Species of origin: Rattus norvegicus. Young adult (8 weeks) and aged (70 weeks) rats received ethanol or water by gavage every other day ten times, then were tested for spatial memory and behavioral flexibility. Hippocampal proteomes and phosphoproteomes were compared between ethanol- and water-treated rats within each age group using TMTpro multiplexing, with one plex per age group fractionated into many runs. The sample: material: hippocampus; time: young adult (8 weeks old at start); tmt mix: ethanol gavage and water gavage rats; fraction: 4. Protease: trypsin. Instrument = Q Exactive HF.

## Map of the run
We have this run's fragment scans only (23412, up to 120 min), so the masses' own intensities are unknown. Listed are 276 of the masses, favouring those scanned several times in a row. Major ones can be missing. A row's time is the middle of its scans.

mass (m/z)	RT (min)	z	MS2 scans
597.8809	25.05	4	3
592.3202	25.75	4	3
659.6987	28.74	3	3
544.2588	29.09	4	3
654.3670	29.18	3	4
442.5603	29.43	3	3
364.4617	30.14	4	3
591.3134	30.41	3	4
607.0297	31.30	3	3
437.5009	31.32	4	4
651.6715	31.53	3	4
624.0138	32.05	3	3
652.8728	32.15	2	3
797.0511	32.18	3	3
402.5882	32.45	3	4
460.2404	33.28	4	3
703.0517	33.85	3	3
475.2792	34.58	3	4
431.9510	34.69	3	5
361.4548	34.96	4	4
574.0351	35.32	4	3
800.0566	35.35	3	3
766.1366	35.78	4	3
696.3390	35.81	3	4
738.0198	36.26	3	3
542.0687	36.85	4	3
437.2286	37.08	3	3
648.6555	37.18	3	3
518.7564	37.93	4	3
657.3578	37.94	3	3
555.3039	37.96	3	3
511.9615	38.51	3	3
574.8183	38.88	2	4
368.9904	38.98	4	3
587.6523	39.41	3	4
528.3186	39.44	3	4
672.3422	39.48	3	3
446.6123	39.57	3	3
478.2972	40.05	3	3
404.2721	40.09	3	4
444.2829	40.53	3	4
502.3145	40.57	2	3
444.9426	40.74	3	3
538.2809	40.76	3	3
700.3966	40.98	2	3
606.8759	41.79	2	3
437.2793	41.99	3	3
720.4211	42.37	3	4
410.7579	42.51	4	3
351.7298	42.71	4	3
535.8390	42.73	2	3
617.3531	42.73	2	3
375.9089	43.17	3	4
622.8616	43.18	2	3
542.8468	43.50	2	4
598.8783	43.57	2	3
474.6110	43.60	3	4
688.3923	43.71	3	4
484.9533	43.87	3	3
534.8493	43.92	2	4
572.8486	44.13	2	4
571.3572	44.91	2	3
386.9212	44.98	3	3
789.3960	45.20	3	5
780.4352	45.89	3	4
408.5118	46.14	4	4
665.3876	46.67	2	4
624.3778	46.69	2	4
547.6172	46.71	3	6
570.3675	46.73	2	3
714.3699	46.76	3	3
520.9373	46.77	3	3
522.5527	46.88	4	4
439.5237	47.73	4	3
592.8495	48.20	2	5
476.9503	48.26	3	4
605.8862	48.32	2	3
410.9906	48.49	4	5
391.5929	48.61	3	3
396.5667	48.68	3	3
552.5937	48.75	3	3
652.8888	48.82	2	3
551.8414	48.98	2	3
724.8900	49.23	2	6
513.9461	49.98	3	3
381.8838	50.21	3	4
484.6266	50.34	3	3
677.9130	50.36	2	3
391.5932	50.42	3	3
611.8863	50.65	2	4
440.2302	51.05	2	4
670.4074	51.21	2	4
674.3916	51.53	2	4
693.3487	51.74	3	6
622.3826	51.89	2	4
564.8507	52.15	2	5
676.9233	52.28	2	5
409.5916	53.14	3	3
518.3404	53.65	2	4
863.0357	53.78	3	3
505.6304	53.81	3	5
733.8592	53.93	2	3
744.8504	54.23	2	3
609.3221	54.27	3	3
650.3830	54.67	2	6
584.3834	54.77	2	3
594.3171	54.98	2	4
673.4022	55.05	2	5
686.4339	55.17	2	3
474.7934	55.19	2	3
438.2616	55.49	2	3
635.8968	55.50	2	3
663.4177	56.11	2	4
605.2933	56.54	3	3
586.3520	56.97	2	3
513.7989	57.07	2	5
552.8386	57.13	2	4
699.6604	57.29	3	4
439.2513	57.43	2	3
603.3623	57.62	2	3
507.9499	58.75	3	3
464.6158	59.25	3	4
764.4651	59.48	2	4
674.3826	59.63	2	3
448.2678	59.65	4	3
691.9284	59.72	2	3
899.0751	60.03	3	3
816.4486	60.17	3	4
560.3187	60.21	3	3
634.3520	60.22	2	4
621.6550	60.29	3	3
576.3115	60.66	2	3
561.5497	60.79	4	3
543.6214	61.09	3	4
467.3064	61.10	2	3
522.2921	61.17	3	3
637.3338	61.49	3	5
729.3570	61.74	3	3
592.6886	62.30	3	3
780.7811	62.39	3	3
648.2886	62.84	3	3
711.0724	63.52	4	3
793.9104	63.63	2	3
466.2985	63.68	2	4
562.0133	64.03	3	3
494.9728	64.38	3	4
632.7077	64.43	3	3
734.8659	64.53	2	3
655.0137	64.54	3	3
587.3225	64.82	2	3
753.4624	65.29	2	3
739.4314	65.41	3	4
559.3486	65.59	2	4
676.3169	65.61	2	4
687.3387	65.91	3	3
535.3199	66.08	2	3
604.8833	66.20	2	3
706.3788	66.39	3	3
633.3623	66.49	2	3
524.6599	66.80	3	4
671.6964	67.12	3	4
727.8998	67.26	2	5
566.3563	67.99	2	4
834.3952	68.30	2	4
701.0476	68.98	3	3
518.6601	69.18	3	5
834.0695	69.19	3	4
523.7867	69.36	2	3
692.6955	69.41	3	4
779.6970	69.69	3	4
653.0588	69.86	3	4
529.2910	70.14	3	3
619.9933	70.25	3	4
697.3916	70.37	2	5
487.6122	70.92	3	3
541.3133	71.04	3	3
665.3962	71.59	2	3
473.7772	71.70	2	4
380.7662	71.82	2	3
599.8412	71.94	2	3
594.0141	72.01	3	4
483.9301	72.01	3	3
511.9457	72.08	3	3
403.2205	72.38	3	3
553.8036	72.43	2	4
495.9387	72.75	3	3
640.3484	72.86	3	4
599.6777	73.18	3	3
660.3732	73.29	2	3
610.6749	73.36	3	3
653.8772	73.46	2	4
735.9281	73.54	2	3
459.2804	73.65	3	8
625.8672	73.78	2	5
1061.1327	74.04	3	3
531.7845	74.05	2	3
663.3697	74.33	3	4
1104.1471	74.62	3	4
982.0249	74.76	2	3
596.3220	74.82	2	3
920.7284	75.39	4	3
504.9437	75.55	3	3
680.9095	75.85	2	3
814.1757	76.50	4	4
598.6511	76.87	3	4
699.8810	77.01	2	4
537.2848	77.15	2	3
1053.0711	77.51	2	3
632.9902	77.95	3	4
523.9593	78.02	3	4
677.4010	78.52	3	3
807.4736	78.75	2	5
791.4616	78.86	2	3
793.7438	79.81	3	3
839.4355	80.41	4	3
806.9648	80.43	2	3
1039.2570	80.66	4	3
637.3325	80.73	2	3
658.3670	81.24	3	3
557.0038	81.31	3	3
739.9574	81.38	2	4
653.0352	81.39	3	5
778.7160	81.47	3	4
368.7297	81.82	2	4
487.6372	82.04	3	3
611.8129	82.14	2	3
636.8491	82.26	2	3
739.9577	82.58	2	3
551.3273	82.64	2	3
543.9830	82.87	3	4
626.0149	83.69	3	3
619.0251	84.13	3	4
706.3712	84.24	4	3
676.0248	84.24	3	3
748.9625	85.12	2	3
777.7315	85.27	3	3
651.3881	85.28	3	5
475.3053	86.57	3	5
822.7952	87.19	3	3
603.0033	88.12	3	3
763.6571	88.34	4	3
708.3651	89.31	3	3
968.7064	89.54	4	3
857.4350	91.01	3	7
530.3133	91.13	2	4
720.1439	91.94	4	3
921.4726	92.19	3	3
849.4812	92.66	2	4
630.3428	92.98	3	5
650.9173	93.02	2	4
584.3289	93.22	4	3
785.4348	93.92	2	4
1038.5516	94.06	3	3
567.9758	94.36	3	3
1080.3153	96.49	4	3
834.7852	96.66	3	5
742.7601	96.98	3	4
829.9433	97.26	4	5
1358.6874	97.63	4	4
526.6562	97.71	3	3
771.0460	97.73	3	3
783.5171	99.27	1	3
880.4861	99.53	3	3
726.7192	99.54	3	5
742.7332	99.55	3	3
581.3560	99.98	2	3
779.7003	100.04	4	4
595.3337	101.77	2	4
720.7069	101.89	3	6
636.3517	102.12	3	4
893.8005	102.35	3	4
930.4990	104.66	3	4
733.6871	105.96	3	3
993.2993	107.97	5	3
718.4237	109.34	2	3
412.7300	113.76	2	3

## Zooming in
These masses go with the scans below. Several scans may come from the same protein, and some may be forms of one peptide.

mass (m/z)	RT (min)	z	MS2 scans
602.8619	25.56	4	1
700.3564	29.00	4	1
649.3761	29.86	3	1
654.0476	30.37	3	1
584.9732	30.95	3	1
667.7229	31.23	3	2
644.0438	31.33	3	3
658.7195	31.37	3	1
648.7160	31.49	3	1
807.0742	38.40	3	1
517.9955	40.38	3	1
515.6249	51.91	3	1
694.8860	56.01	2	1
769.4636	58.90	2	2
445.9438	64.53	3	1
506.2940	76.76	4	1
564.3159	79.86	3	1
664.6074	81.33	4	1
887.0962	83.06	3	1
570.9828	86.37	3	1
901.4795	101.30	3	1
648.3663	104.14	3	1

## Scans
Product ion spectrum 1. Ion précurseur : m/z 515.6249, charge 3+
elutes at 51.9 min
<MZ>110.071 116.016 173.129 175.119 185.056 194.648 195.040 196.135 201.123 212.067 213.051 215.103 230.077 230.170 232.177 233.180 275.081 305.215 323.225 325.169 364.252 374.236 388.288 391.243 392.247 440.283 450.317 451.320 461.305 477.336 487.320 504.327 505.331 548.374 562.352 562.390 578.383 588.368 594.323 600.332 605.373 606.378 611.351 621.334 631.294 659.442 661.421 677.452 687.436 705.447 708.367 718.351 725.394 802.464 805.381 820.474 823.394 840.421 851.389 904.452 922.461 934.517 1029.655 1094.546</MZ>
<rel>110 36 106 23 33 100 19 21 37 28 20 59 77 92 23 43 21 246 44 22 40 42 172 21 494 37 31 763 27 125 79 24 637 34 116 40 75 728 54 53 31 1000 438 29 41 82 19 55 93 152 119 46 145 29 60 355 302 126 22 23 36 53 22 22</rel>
Sequence: not identified

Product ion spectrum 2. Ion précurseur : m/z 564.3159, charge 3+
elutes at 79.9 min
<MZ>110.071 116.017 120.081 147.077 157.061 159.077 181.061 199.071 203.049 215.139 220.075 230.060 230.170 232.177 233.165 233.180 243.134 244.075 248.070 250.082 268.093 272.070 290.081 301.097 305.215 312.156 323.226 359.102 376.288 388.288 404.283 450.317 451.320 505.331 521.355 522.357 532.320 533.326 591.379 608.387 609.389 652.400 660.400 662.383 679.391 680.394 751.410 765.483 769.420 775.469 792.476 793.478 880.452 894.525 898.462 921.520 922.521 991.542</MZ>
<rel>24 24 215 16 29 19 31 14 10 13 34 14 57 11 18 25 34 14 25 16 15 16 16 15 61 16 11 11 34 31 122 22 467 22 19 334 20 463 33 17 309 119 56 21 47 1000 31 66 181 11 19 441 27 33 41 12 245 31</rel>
Sequence: [TMTpro]-VEFLEC[Carbamidomethyl]SAK[TMTpro]
Estimated confidence: very strong, 99%
Competing matches: none found
Ion assignments: 120.081 = Imm-F | 159.077 = int SA | 215.139 = int LE-CO | 220.075 = int C[Carbamidomethyl]S-CO | 230.060 = int C[Carbamidomethyl]S-H2O | 243.134 = int LE | 248.070 = int C[Carbamidomethyl]S | 272.070 = int EC[Carbamidomethyl]-H2O | 290.081 = int EC[Carbamidomethyl] | 305.215 = cleaved tag | 376.288 = a1 | 404.283 = b1 | 451.320 = y1 | 505.331 = a2 | 522.357 = y2 | 533.326 = b2 | 591.379 = y3-H2O | 609.389 = y3 | 652.400 = a3 | 662.383 = b3-H2O | 680.394 = b3 | 751.410 = y4-H2O | 765.483 = a4 | 769.420 = y4 | 775.469 = b4-H2O | 793.478 = b4 | 880.452 = y5-H2O | 894.525 = a5 | 898.462 = y5 | 922.521 = b5

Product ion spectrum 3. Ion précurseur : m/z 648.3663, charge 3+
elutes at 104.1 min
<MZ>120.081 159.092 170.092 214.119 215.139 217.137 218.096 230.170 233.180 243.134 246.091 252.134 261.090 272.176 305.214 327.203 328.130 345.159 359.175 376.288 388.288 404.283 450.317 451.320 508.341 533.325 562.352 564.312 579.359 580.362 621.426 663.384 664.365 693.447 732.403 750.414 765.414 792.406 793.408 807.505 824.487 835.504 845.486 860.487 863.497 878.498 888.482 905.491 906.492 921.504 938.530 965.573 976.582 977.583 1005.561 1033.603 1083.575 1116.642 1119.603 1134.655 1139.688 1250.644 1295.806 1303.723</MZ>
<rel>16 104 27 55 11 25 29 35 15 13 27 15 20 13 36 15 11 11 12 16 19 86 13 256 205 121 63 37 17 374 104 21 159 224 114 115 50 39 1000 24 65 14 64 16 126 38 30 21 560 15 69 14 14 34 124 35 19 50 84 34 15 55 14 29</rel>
Sequence: [TMTpro]-VEMEIVNMLEK[TMTpro]
Estimated confidence: very strong, 99%
Competing matches: none found
Ion assignments: 214.119 = int VN | 215.139 = int EI-CO | 218.096 = int NM-CO | 243.134 = int EI | 246.091 = int NM | 261.090 = int EM | 305.214 = cleaved tag | 327.203 = int IVN | 345.159 = int VNM | 359.175 = int NML | 376.288 = a1 | 404.283 = b1 | 451.320 = y1 | 533.325 = b2 | 562.352 = y2-H2O | 580.362 = y2 | 664.365 = b3 | 693.447 = y3 | 765.414 = a4 | 793.408 = b4 | 824.487 = y4 | 878.498 = a5 | 888.482 = b5-H2O | 906.492 = b5 | 921.504 = y5-NH3 | 938.530 = y5 | 1005.561 = b6 | 1119.603 = b7 | 1250.644 = b8

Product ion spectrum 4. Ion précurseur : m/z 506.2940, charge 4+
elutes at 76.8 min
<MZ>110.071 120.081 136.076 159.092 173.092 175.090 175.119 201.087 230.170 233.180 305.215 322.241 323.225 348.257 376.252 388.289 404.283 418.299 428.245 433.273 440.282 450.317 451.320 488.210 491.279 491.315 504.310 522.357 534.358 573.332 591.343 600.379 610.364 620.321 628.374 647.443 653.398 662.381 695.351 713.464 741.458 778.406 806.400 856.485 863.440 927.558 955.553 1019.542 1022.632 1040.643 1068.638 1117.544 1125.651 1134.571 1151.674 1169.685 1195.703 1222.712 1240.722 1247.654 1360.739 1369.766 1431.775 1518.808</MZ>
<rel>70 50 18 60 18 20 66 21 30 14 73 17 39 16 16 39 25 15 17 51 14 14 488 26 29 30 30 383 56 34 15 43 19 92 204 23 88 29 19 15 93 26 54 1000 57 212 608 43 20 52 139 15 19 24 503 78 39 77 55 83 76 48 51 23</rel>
Sequence: [TMTpro]-VSHIDVITAEMAK[TMTpro]
Estimated confidence: very strong, 99%
Competing matches: none found
Ion assignments: 110.071 = Imm-H | 173.092 = int TA | 201.087 = int AE | 305.215 = cleaved tag | 404.283 = b1 | 451.320 = y1 | 491.315 = b2 | 522.357 = y2 | 600.379 = a3 | 610.364 = b3-H2O | 628.374 = b3 | 653.398 = y3 | 713.464 = a4 | 741.458 = b4 | 856.485 = b5 | 927.558 = a6 | 955.553 = b6 | 1040.643 = a7 | 1068.638 = b7 | 1151.674 = b8-H2O | 1169.685 = b8 | 1222.712 = b9-H2O | 1240.722 = b9 | 1369.766 = b10

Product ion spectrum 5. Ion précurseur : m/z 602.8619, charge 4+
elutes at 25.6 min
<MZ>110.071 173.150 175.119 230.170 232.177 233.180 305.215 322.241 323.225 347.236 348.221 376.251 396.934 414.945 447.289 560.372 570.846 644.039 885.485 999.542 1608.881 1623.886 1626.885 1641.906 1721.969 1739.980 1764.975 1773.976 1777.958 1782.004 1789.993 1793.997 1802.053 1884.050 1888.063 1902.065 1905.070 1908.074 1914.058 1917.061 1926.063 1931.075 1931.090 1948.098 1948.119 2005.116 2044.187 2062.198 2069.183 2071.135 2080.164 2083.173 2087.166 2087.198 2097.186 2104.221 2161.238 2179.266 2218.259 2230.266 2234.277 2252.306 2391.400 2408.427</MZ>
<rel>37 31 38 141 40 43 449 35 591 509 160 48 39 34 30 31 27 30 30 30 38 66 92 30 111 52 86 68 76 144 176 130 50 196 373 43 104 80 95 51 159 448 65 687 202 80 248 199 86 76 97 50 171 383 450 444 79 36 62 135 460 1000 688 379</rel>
Sequence: no peptide assigned

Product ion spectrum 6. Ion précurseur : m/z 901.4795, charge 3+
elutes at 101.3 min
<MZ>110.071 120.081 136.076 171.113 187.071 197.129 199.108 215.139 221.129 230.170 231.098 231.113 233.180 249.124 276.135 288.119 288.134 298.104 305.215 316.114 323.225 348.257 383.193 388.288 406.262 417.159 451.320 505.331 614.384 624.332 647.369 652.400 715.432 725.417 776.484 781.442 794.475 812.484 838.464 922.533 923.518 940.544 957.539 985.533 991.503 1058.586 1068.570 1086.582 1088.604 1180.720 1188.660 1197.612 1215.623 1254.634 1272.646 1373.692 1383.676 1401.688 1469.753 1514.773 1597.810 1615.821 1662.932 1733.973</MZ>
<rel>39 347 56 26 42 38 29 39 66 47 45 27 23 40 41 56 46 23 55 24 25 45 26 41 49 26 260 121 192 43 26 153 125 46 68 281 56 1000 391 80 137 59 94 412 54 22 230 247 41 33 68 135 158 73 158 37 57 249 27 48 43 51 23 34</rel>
Sequence: [TMTpro]-TVFEGFTEGEITFQPTYK[TMTpro]
Estimated confidence: very strong, 99%
Competing matches: none found
Ion assignments: 120.081 = Imm-F | 136.076 = Imm-Y | 171.113 = int PT-CO | 187.071 = int EG | 197.129 = int IT-H2O | 199.108 = int PT | 215.139 = int IT | 221.129 = int FT-CO | 231.098 = int TE | 231.113 = int FT-H2O | 249.124 = int FT | 276.135 = int FQ | 288.119 = int TEG | 298.104 = int EGE-H2O | 305.215 = cleaved tag | 316.114 = int EGE | 406.262 = b1 | 417.159 = int TEGE | 451.320 = y1 | 505.331 = b2 | 614.384 = y2 | 652.400 = b3 | 715.432 = y3 | 781.442 = b4 | 794.475 = y4-H2O | 812.484 = y4 | 838.464 = b5 | 922.533 = y5-H2O | 923.518 = y5-NH3 | 940.544 = y5 | 957.539 = a6 | 985.533 = b6 | 1058.586 = a7 | 1068.570 = b7-H2O | 1086.582 = b7 | 1188.660 = y7 | 1197.612 = b8-H2O | 1215.623 = b8 | 1254.634 = b9-H2O | 1272.646 = b9 | 1373.692 = a10 | 1383.676 = b10-H2O | 1401.688 = b10 | 1514.773 = b11 | 1597.810 = b12-H2O | 1615.821 = b12

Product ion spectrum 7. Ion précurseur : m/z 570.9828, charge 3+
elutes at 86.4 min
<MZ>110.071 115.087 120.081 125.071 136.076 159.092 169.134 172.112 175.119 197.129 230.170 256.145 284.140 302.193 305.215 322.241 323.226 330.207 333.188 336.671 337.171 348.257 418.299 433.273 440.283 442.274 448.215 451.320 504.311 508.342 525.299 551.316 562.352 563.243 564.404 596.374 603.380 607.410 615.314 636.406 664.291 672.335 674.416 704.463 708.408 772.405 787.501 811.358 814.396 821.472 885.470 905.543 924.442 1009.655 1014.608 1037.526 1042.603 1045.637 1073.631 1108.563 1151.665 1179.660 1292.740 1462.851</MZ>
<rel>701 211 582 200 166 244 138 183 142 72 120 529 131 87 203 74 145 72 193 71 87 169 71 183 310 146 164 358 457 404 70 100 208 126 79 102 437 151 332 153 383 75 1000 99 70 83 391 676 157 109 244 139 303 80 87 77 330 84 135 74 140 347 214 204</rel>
Sequence: [TMTpro]-QAVAIIFTDDSAR
Estimated confidence: very strong, 99%
Competing matches: none found
Ion assignments: 120.081 = Imm-F | 175.119 = y1 | 305.215 = cleaved tag | 333.188 = y3 | 433.273 = b1 | 448.215 = y4 | 504.311 = b2 | 563.243 = y5 | 603.380 = b3 | 664.291 = y6 | 674.416 = b4 | 787.501 = b5 | 811.358 = y7 | 924.442 = y8 | 1037.526 = y9 | 1108.563 = y10

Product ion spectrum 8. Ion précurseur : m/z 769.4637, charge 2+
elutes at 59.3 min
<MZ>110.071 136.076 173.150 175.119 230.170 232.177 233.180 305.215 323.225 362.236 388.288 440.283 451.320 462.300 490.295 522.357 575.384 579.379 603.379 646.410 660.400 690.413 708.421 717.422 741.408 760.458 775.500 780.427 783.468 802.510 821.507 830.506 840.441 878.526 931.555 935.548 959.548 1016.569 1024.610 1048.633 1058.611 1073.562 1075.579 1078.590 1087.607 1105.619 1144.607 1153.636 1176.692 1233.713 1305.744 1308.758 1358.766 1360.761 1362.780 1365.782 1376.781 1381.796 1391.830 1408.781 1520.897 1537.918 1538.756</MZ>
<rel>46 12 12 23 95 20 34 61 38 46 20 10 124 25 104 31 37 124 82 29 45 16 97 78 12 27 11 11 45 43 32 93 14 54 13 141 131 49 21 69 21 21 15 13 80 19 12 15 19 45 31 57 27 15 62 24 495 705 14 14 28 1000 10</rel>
Sequence: [TMTpro]-GQLGGIEGAK[TMTpro]
Estimated confidence: very strong, 99%
Competing matches: none found
Ion assignments: 305.215 = cleaved tag | 362.236 = b1 | 451.320 = y1 | 462.300 = a2 | 490.295 = b2 | 522.357 = y2 | 575.384 = a3 | 579.379 = y3 | 603.379 = b3 | 660.400 = b4 | 690.413 = y4-H2O | 708.421 = y4 | 717.422 = b5 | 760.458 = parent-H2O^2 | 802.510 = a6 | 821.507 = y5 | 830.506 = b6 | 878.526 = y6 | 931.555 = a7 | 935.548 = y7 | 959.548 = b7 | 1016.569 = b8 | 1048.633 = y8 | 1087.607 = b9 | 1176.692 = y9 | 1537.918 = parent

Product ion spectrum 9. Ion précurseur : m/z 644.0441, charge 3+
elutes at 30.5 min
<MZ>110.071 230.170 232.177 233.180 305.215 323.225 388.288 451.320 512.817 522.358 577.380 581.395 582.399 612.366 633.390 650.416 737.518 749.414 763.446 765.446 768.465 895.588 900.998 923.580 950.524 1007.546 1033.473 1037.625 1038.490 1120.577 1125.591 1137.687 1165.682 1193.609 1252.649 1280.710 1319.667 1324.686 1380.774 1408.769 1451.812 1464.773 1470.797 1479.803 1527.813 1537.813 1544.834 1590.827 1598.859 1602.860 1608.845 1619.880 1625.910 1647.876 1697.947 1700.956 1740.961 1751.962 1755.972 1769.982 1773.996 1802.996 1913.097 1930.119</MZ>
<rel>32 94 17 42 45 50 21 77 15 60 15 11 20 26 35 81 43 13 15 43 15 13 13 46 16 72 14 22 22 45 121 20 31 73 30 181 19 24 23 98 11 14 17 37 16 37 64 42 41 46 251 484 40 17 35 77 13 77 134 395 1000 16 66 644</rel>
Sequence: [TMTpro]-K[TMTpro]GEGGQN[Deamidated]QAK[TMTpro]
Estimated confidence: very strong, 99%
Competing matches: none found
Ion assignments: 305.215 = cleaved tag | 451.320 = y1 | 522.358 = y2 | 633.390 = y3-NH3 | 650.416 = y3 | 737.518 = b1 | 765.446 = y4 | 895.588 = a3 | 923.580 = b3 | 950.524 = y6 | 1007.546 = y7 | 1037.625 = b5 | 1137.687 = a6 | 1165.682 = b6 | 1193.609 = y9 | 1280.710 = b7 | 1380.774 = a8 | 1408.769 = b8 | 1451.812 = a9 | 1479.803 = b9 | 1930.119 = parent

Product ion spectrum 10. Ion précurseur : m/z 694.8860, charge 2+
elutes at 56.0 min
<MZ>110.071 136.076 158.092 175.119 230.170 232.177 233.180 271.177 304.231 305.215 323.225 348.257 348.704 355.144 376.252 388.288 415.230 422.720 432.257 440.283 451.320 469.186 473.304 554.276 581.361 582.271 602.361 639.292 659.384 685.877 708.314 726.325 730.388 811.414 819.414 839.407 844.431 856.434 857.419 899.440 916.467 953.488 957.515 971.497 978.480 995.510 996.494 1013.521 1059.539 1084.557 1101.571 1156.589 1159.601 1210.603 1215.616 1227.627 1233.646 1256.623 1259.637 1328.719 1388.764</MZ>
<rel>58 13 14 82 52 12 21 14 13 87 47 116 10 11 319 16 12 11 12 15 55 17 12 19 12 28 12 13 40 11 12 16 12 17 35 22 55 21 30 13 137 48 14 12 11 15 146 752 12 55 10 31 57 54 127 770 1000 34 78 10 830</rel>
Sequence: [TMTpro]-APPC[Carbamidomethyl]GGIGSLR
Estimated confidence: very strong, 99%
Competing matches: none found
Ion assignments: 158.092 = y1-NH3 | 175.119 = y1 | 271.177 = y2-NH3 | 305.215 = cleaved tag | 348.257 = a1 | 355.144 = int PPC[Carbamidomethyl] | 376.252 = b1 | 415.230 = y4-NH3 | 432.257 = y4 | 469.186 = int PPC[Carbamidomethyl]GG | 473.304 = b2 | 582.271 = int PPC[Carbamidomethyl]GGI | 602.361 = y6 | 659.384 = y7 | 685.877 = parent-H2O^2 | 730.388 = b4 | 819.414 = y8 | 844.431 = b6 | 899.440 = y9-NH3 | 916.467 = y9 | 957.515 = b7 | 995.510 = y10-H2O | 996.494 = y10-NH3 | 1013.521 = y10 | 1101.571 = b9 | 1388.764 = parent

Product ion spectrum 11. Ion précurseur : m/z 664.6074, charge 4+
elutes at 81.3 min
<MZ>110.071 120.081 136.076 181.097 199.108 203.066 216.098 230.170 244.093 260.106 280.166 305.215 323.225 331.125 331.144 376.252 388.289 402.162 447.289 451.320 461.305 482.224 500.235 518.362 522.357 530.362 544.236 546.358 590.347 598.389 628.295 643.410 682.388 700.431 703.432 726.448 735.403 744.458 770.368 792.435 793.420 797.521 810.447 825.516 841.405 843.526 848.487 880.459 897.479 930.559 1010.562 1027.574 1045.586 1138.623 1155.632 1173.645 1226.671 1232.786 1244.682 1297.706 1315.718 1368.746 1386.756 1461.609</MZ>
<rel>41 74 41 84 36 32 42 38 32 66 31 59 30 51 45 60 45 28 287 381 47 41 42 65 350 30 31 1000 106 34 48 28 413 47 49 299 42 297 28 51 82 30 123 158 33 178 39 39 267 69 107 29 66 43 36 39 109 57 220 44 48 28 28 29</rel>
Sequence: [TMTpro]-AAVPTVSDQAAAMQLSQC[Carbamidomethyl]AK[TMTpro]
Estimated confidence: very strong, 99%
Competing matches: none found
Ion assignments: 181.097 = int PT-H2O | 199.108 = int PT | 203.066 = int SD | 216.098 = int SQ | 244.093 = int DQ | 260.106 = int MQ | 305.215 = cleaved tag | 331.125 = int SDQ | 331.144 = int AMQ | 376.252 = b1 | 402.162 = int SDQA | 447.289 = b2 | 451.320 = y1 | 500.235 = int PTVSD | 518.362 = a3 | 522.357 = y2 | 546.358 = b3 | 628.295 = int PTVSDQ | 643.410 = b4 | 682.388 = y3 | 726.448 = b5-H2O | 744.458 = b5 | 792.435 = y4-H2O | 793.420 = y4-NH3 | 810.447 = y4 | 825.516 = b6-H2O | 843.526 = b6 | 880.459 = y5-NH3 | 897.479 = y5 | 930.559 = b7 | 1010.562 = y6 | 1027.574 = b8-H2O | 1045.586 = b8 | 1138.623 = y7 | 1155.632 = b9-H2O | 1173.645 = b9 | 1226.671 = b10-H2O | 1244.682 = b10 | 1297.706 = b11-H2O | 1315.718 = b11 | 1368.746 = b12-H2O | 1386.756 = b12

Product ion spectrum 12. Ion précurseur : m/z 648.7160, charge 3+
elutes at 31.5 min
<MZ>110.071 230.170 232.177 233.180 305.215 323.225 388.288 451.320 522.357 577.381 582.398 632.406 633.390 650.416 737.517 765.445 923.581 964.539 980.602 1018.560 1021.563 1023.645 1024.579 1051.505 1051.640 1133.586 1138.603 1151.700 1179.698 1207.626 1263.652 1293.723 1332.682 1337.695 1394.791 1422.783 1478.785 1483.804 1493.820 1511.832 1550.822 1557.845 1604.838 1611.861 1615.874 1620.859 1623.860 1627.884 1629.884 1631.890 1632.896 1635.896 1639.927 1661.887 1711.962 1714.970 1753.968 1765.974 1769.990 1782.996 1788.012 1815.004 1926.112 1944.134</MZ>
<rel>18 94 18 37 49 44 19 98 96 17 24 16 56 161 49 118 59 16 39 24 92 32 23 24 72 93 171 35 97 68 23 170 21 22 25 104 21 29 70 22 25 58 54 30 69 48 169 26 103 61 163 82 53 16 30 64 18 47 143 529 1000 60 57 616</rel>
Sequence: [TMTpro]-K[TMTpro]GEGAQN[Deamidated]QAK[TMTpro]
Estimated confidence: very strong, 99%
Competing matches: none found
Ion assignments: 305.215 = cleaved tag | 451.320 = y1 | 522.357 = y2 | 632.406 = y3-H2O | 633.390 = y3-NH3 | 650.416 = y3 | 737.517 = b1 | 765.445 = y4 | 923.581 = b3 | 964.539 = y6 | 980.602 = b4 | 1021.563 = y7 | 1023.645 = a5 | 1051.640 = b5 | 1133.586 = y8-NH3 | 1151.700 = a6 | 1179.698 = b6 | 1207.626 = y9 | 1394.791 = a8 | 1422.783 = b8 | 1493.820 = b9 | 1944.134 = parent

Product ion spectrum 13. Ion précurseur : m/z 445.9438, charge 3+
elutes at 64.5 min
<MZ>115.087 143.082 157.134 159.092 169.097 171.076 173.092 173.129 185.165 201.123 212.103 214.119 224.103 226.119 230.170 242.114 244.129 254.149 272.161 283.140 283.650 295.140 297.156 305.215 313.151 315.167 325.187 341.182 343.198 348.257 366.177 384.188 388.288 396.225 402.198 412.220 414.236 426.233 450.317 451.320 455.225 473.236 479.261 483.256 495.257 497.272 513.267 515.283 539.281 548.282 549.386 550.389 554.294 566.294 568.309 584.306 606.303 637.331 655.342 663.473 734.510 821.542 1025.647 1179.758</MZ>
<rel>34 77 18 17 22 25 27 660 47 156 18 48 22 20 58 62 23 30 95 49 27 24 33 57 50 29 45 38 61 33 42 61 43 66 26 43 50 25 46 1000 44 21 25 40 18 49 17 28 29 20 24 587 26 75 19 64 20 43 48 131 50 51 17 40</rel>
Sequence: SIAAATSALVK[TMTpro]
Estimated confidence: very strong, 99%
Competing matches: none found
Ion assignments: 115.087 = int AA-CO | 143.082 = int AA | 173.092 = int AT | 173.129 = a2 | 201.123 = b2 | 214.119 = int AAA | 226.119 = int AAT-H2O | 244.129 = int AAT | 254.149 = b3-H2O | 272.161 = b3 | 305.215 = cleaved tag | 315.167 = int AAAT | 325.187 = b4-H2O | 343.198 = b4 | 396.225 = b5-H2O | 414.236 = b5 | 451.320 = y1 | 497.272 = b6-H2O | 515.283 = b6 | 550.389 = y2 | 584.306 = b7-H2O | 655.342 = b8-H2O | 663.473 = y3 | 734.510 = y4 | 821.542 = y5

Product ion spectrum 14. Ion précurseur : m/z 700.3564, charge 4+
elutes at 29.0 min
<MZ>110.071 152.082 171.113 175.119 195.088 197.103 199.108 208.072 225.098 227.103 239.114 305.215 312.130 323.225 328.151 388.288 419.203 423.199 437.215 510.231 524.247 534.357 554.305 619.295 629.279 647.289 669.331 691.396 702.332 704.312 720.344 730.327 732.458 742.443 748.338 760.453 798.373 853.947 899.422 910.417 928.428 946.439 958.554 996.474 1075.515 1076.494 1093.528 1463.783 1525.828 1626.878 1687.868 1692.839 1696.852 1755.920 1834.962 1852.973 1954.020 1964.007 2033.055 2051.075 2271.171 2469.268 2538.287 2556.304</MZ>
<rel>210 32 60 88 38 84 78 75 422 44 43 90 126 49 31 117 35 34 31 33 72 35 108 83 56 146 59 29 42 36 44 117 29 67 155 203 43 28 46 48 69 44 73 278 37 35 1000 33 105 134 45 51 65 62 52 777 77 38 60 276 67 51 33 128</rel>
Sequence: SHSPTHTPTPETK[TMTpro]PPTEDELHR
Estimated confidence: very strong, 99%
Competing matches: none found
Ion assignments: 110.071 = Imm-H | 171.113 = int PT-CO | 175.119 = y1 | 197.103 = a2 | 199.108 = int PT | 225.098 = b2 | 227.103 = int PE | 239.114 = int TH | 305.215 = cleaved tag | 312.130 = b3 | 328.151 = int TPE | 423.199 = b8^2 | 437.215 = int PTHT | 510.231 = b5 | 534.357 = int TK[TMTpro] | 554.305 = y4 | 619.295 = a6 | 629.279 = b6-H2O | 647.289 = b6 | 669.331 = y5 | 720.344 = a7 | 730.327 = b7-H2O | 748.338 = b7 | 760.453 = int PETK[TMTpro] | 798.373 = y6 | 899.422 = y7 | 928.428 = b9-H2O | 946.439 = b9 | 958.554 = int PTPETK[TMTpro] | 996.474 = y8 | 1075.515 = y9-H2O | 1076.494 = y9-NH3 | 1093.528 = y9 | 1525.828 = y10 | 1626.878 = y11 | 1687.868 = b13-H2O | 1755.920 = y12 | 1834.962 = y13-H2O | 1852.973 = y13 | 1954.020 = y14 | 2033.055 = y15-H2O | 2051.075 = y15 | 2271.171 = y17-H2O | 2556.304 = y20-H2O

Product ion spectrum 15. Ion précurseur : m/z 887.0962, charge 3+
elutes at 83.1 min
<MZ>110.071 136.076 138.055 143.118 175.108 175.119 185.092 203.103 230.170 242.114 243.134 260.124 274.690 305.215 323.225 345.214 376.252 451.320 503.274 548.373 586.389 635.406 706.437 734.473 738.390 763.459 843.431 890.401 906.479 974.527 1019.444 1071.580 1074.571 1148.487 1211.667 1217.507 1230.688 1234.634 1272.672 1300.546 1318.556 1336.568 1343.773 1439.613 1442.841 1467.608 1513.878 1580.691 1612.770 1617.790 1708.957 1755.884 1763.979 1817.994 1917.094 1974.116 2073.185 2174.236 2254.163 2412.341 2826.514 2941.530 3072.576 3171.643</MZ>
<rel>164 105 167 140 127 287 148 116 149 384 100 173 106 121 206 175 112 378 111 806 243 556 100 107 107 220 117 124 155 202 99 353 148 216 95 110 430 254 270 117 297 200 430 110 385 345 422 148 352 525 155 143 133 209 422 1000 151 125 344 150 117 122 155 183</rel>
Sequence: DRFGLEGDEESTMLEESVSPK[TMTpro]
Estimated confidence: very strong, 99%
Competing matches: none found
Ion assignments: 274.690 = y2^2 | 305.215 = cleaved tag | 451.320 = y1 | 548.373 = y2 | 635.406 = y3 | 734.473 = y4 | 890.401 = b8 | 1019.444 = b9 | 1148.487 = b10 | 1217.507 = b11-H2O | 1318.556 = b12-H2O | 1336.568 = b12 | 1439.613 = a13 | 1467.608 = b13 | 1580.691 = b14

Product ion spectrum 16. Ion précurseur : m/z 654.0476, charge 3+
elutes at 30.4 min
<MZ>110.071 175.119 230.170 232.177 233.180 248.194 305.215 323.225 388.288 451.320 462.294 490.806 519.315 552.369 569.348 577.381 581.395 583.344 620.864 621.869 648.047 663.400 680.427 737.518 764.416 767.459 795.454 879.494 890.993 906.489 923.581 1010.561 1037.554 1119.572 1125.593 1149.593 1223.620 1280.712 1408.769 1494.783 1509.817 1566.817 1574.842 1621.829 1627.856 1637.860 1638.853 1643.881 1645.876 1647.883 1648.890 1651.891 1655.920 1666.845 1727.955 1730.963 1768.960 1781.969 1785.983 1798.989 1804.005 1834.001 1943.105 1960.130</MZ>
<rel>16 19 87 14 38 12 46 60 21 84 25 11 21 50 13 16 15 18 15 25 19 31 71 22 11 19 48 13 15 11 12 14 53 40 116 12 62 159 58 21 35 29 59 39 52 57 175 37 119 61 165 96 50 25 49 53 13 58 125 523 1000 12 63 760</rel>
Sequence: [TMTpro]-K[TMTpro]GEGGQN[Deamidated]QTK[TMTpro]
Estimated confidence: very strong, 99%
Competing matches: none found
Ion assignments: 305.215 = cleaved tag | 451.320 = y1 | 462.294 = b3^2 | 490.806 = b4^2 | 519.315 = b5^2 | 552.369 = y2 | 583.344 = b6^2 | 648.047 = parent-H2O^3 | 663.400 = y3-NH3 | 680.427 = y3 | 737.518 = b1 | 795.454 = y4 | 906.489 = y5-NH3 | 923.581 = b3 | 1037.554 = y7 | 1223.620 = y9 | 1280.712 = b7 | 1408.769 = b8 | 1509.817 = b9 | 1960.130 = parent

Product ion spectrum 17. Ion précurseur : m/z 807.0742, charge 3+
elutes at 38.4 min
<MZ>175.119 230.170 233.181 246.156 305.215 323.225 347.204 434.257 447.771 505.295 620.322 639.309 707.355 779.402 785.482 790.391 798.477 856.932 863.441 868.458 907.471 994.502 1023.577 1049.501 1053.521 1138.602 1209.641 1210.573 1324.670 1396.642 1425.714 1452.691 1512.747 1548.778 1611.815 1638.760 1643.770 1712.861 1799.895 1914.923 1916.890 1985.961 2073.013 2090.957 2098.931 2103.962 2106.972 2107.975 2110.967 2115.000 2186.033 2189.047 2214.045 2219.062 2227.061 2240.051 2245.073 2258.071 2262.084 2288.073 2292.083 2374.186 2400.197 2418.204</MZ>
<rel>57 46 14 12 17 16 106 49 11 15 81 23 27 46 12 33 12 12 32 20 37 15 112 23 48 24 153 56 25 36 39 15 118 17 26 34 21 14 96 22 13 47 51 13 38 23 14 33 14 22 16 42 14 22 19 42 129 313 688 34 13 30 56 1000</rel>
Sequence: [TMTpro]-EADSTVSTDADEK[TMTpro]DTAR
Estimated confidence: very strong, 99%
Competing matches: none found
Ion assignments: 175.119 = y1 | 246.156 = y2 | 305.215 = cleaved tag | 347.204 = y3 | 434.257 = b1 | 447.771 = y5^2 | 505.295 = b2 | 620.322 = b3 | 707.355 = b4 | 790.391 = b5-H2O | 856.932 = y13^2 | 907.471 = b6 | 994.502 = b7 | 1023.577 = y6 | 1138.602 = y7 | 1209.641 = y8 | 1210.573 = b9 | 1324.670 = y9 | 1396.642 = b11 | 1425.714 = y10 | 1512.747 = y11 | 1611.815 = y12 | 1712.861 = y13 | 1799.895 = y14 | 1914.923 = y15 | 1985.961 = y16 | 2073.013 = b14

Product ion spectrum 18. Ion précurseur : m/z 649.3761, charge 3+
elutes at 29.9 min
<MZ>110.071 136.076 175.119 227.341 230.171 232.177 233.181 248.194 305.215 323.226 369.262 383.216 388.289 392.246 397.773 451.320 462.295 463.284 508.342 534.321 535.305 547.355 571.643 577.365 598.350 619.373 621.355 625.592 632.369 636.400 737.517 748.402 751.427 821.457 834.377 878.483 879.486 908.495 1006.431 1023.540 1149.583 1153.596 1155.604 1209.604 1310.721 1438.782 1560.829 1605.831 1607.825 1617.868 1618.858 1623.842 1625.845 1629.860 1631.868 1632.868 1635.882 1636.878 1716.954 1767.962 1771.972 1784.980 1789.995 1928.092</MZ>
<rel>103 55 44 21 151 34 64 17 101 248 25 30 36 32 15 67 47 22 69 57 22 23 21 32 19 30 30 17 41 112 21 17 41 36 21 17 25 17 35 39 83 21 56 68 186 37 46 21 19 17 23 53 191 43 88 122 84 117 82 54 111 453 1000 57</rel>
Sequence: [TMTpro]-K[TMTpro]GEGSQN[Deamidated]QGK[TMTpro]
Estimated confidence: very strong, 99%
Competing matches: none found
Ion assignments: 305.215 = cleaved tag | 369.262 = b1^2 | 397.773 = b2^2 | 451.320 = y1 | 462.295 = b3^2 | 508.342 = y2 | 534.321 = b5^2 | 598.350 = b6^2 | 619.373 = y3-NH3 | 636.400 = y3 | 737.517 = b1 | 748.402 = b9^2 | 751.427 = y4 | 879.486 = y5 | 1023.540 = y7 | 1209.604 = y9 | 1310.721 = b7 | 1438.782 = b8

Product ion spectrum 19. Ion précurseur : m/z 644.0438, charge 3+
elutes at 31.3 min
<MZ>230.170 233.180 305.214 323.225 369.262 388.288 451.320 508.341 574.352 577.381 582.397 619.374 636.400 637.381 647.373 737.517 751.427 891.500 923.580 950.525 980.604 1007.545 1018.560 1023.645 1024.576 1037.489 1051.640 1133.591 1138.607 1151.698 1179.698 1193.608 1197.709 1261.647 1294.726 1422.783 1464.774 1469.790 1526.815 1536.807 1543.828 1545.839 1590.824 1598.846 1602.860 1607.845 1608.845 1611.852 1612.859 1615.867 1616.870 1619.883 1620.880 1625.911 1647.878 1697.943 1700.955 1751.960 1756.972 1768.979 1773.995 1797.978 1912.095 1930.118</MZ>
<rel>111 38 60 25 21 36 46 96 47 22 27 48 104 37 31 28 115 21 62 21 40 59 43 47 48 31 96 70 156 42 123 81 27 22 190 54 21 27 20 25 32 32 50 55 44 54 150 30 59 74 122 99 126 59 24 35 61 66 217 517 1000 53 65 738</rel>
Sequence: [TMTpro]-K[TMTpro]GEGAQN[Deamidated]QGK[TMTpro]
Estimated confidence: strong, 95%
Competing matches: none found
Ion assignments: 305.214 = cleaved tag | 369.262 = b1^2 | 451.320 = y1 | 508.341 = y2 | 619.374 = y3-NH3 | 636.400 = y3 | 737.517 = b1 | 751.427 = y4 | 923.580 = b3 | 950.525 = y6 | 980.604 = b4 | 1007.545 = y7 | 1023.645 = a5 | 1051.640 = b5 | 1151.698 = a6 | 1179.698 = b6 | 1193.608 = y9 | 1294.726 = b7 | 1422.783 = b8 | 1930.118 = parent

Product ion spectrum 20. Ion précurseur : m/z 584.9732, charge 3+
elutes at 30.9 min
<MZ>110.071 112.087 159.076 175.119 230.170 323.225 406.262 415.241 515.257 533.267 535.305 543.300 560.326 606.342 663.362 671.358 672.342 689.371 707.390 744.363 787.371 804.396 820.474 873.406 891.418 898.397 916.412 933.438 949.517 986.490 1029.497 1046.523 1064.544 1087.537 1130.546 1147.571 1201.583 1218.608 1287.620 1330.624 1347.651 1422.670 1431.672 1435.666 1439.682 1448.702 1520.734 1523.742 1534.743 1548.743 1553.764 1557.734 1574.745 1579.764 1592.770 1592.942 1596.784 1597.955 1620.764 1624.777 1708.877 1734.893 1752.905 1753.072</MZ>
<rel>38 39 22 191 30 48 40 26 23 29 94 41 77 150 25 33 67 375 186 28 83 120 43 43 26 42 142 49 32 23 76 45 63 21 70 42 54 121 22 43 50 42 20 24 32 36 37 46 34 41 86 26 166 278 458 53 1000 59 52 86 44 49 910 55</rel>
Sequence: [TMTpro]-TEATLEDEQTRR
Estimated confidence: very strong, 99%
Competing matches: none found
Ion assignments: 112.087 = Imm-R-NH3 | 175.119 = y1 | 406.262 = b1 | 415.241 = y3-NH3 | 515.257 = y8-NH3^2 | 535.305 = b2 | 543.300 = y4-NH3 | 560.326 = y4 | 606.342 = b3 | 671.358 = y5-H2O | 672.342 = y5-NH3 | 689.371 = y5 | 707.390 = b4 | 787.371 = y6-NH3 | 804.396 = y6 | 820.474 = b5 | 916.412 = y7-NH3 | 933.438 = y7 | 949.517 = b6 | 1029.497 = y8-NH3 | 1046.523 = y8 | 1064.544 = b7 | 1130.546 = y9-NH3 | 1147.571 = y9 | 1201.583 = y10-NH3 | 1218.608 = y10 | 1330.624 = y11-NH3 | 1347.651 = y11 | 1752.905 = parent

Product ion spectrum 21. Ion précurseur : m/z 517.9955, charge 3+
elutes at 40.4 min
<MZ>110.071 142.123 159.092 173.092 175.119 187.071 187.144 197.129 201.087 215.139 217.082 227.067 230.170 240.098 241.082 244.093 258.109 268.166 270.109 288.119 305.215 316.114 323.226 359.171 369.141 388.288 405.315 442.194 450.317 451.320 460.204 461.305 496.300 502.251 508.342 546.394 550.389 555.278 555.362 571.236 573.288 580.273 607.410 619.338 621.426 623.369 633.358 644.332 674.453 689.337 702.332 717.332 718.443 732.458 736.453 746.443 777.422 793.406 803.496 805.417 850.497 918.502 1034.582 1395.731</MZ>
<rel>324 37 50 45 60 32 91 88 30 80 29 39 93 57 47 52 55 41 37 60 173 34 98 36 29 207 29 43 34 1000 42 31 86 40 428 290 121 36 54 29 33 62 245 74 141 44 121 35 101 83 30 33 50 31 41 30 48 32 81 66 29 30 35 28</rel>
Sequence: K[TMTpro]LQEQLGK[TMTpro]
Estimated confidence: strong, 90%
Competing matches: none found
Ion assignments: 305.215 = cleaved tag | 405.315 = a1 | 451.320 = y1 | 508.342 = y2 | 546.394 = b2 | 621.426 = y3 | 674.453 = b3 | 732.458 = y4-NH3 | 803.496 = b4

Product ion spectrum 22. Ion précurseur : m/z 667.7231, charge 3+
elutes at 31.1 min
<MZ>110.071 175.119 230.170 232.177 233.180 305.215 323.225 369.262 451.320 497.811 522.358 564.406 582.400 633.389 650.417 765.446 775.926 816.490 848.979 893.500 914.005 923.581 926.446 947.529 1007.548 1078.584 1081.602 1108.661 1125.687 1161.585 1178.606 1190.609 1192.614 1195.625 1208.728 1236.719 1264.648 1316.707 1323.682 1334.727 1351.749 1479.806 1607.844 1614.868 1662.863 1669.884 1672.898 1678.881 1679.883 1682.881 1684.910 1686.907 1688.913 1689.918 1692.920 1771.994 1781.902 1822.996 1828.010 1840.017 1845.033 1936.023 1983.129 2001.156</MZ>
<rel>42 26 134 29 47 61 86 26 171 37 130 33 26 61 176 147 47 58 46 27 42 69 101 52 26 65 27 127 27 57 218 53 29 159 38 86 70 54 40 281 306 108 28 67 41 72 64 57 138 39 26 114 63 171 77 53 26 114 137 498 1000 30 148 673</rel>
Sequence: [TMTpro]-K[TMTpro]GEANQN[Deamidated]QAK[TMTpro]
Estimated confidence: very strong, 99%
Competing matches: none found
Ion assignments: 305.215 = cleaved tag | 369.262 = b1^2 | 451.320 = y1 | 497.811 = b4^2 | 522.358 = y2 | 633.389 = y3-NH3 | 650.417 = y3 | 765.446 = y4 | 775.926 = b9^2 | 893.500 = y5 | 923.581 = b3 | 1007.548 = y6 | 1078.584 = y7 | 1108.661 = b5 | 1190.609 = y8-NH3 | 1208.728 = a6 | 1236.719 = b6 | 1264.648 = y9 | 1334.727 = b7-NH3 | 1351.749 = b7 | 1479.806 = b8 | 2001.156 = parent

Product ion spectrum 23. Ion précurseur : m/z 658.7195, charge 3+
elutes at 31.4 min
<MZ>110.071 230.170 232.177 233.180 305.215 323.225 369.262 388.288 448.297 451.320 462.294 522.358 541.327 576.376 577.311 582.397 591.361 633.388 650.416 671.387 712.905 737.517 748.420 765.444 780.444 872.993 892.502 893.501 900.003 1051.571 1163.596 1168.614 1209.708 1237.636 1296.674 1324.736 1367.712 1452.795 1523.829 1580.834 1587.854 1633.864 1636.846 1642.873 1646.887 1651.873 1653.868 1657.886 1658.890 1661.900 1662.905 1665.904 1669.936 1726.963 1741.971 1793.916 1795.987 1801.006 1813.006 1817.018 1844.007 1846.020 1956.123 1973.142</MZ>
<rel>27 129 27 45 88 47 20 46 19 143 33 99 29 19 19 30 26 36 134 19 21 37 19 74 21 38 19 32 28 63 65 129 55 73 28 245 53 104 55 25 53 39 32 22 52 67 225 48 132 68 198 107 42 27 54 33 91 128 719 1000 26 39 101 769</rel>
Sequence: [TMTpro]-K[TMTpro]GEGTQN[Deamidated]QAK[TMTpro]
Estimated confidence: very strong, 99%
Competing matches: none found
Ion assignments: 305.215 = cleaved tag | 369.262 = b1^2 | 451.320 = y1 | 462.294 = b3^2 | 522.358 = y2 | 541.327 = b5^2 | 633.388 = y3-NH3 | 650.416 = y3 | 737.517 = b1 | 748.420 = y4-NH3 | 765.444 = y4 | 893.501 = y5 | 1051.571 = y7 | 1163.596 = y8-NH3 | 1209.708 = b6 | 1237.636 = y9 | 1324.736 = b7 | 1452.795 = b8 | 1523.829 = b9

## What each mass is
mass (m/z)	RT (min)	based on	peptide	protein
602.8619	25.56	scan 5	unknown	-
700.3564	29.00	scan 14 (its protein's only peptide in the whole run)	SHSPTHTPTPETK[TMTpro]PPTEDELHR	Rgs7 (rests on one peptide)
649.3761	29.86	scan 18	[TMTpro]-K[TMTpro]GEGSQN[Deamidated]QGK[TMTpro]	Rrbp1
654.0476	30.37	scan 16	[TMTpro]-K[TMTpro]GEGGQN[Deamidated]QTK[TMTpro]	Rrbp1
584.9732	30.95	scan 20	[TMTpro]-TEATLEDEQTRR	Rrbp1
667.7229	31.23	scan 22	[TMTpro]-K[TMTpro]GEANQN[Deamidated]QAK[TMTpro]	Rrbp1
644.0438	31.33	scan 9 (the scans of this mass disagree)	[TMTpro]-K[TMTpro]GEGGQN[Deamidated]QAK[TMTpro]	Rrbp1
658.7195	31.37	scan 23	[TMTpro]-K[TMTpro]GEGTQN[Deamidated]QAK[TMTpro]	Rrbp1
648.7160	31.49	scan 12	[TMTpro]-K[TMTpro]GEGAQN[Deamidated]QAK[TMTpro]	Rrbp1
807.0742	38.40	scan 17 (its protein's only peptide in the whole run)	[TMTpro]-EADSTVSTDADEK[TMTpro]DTAR	Srek1 (rests on one peptide)
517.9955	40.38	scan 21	K[TMTpro]LQEQLGK[TMTpro]	Rrbp1
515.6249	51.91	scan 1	unknown	-
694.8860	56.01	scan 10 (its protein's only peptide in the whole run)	[TMTpro]-APPC[Carbamidomethyl]GGIGSLR	Dhrs13 (rests on one peptide)
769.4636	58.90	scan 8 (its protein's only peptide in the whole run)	[TMTpro]-GQLGGIEGAK[TMTpro]	Herc2 (rests on one peptide)
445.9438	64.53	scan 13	SIAAATSALVK[TMTpro]	Tln2
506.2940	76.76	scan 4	[TMTpro]-VSHIDVITAEMAK[TMTpro]	Smc3
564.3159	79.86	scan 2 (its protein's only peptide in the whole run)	[TMTpro]-VEFLEC[Carbamidomethyl]SAK[TMTpro]	Signal recognition particle receptor subunit beta (Q7TP24) (rests on one peptide)
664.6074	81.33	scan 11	[TMTpro]-AAVPTVSDQAAAMQLSQC[Carbamidomethyl]AK[TMTpro]	Tln2
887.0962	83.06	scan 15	DRFGLEGDEESTMLEESVSPK[TMTpro]	Tln2
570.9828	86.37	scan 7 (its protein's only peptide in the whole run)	[TMTpro]-QAVAIIFTDDSAR	Dok4 (rests on one peptide)
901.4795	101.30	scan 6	[TMTpro]-TVFEGFTEGEITFQPTYK[TMTpro]	Inpp5b
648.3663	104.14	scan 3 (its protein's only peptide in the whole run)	[TMTpro]-VEMEIVNMLEK[TMTpro]	Tmod1 (rests on one peptide)

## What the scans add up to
- Scans 9, 12, 16, 18, 19, 20, 21, 22 and 23: 9 peptides of Ribosome-binding protein 1 (Rrbp1, F1M853). These scans cover residues 210-219, 260-279, 320-329, 371-390, 561-570, 1340-1351 and 1433-1440 of its 1453 residues.
- Scans 11, 13 and 15: 3 peptides of Talin 2 (Tln2, D3ZA84). These scans cover residues 412-432, 1010-1029 and 2354-2364 of its 2559 residues.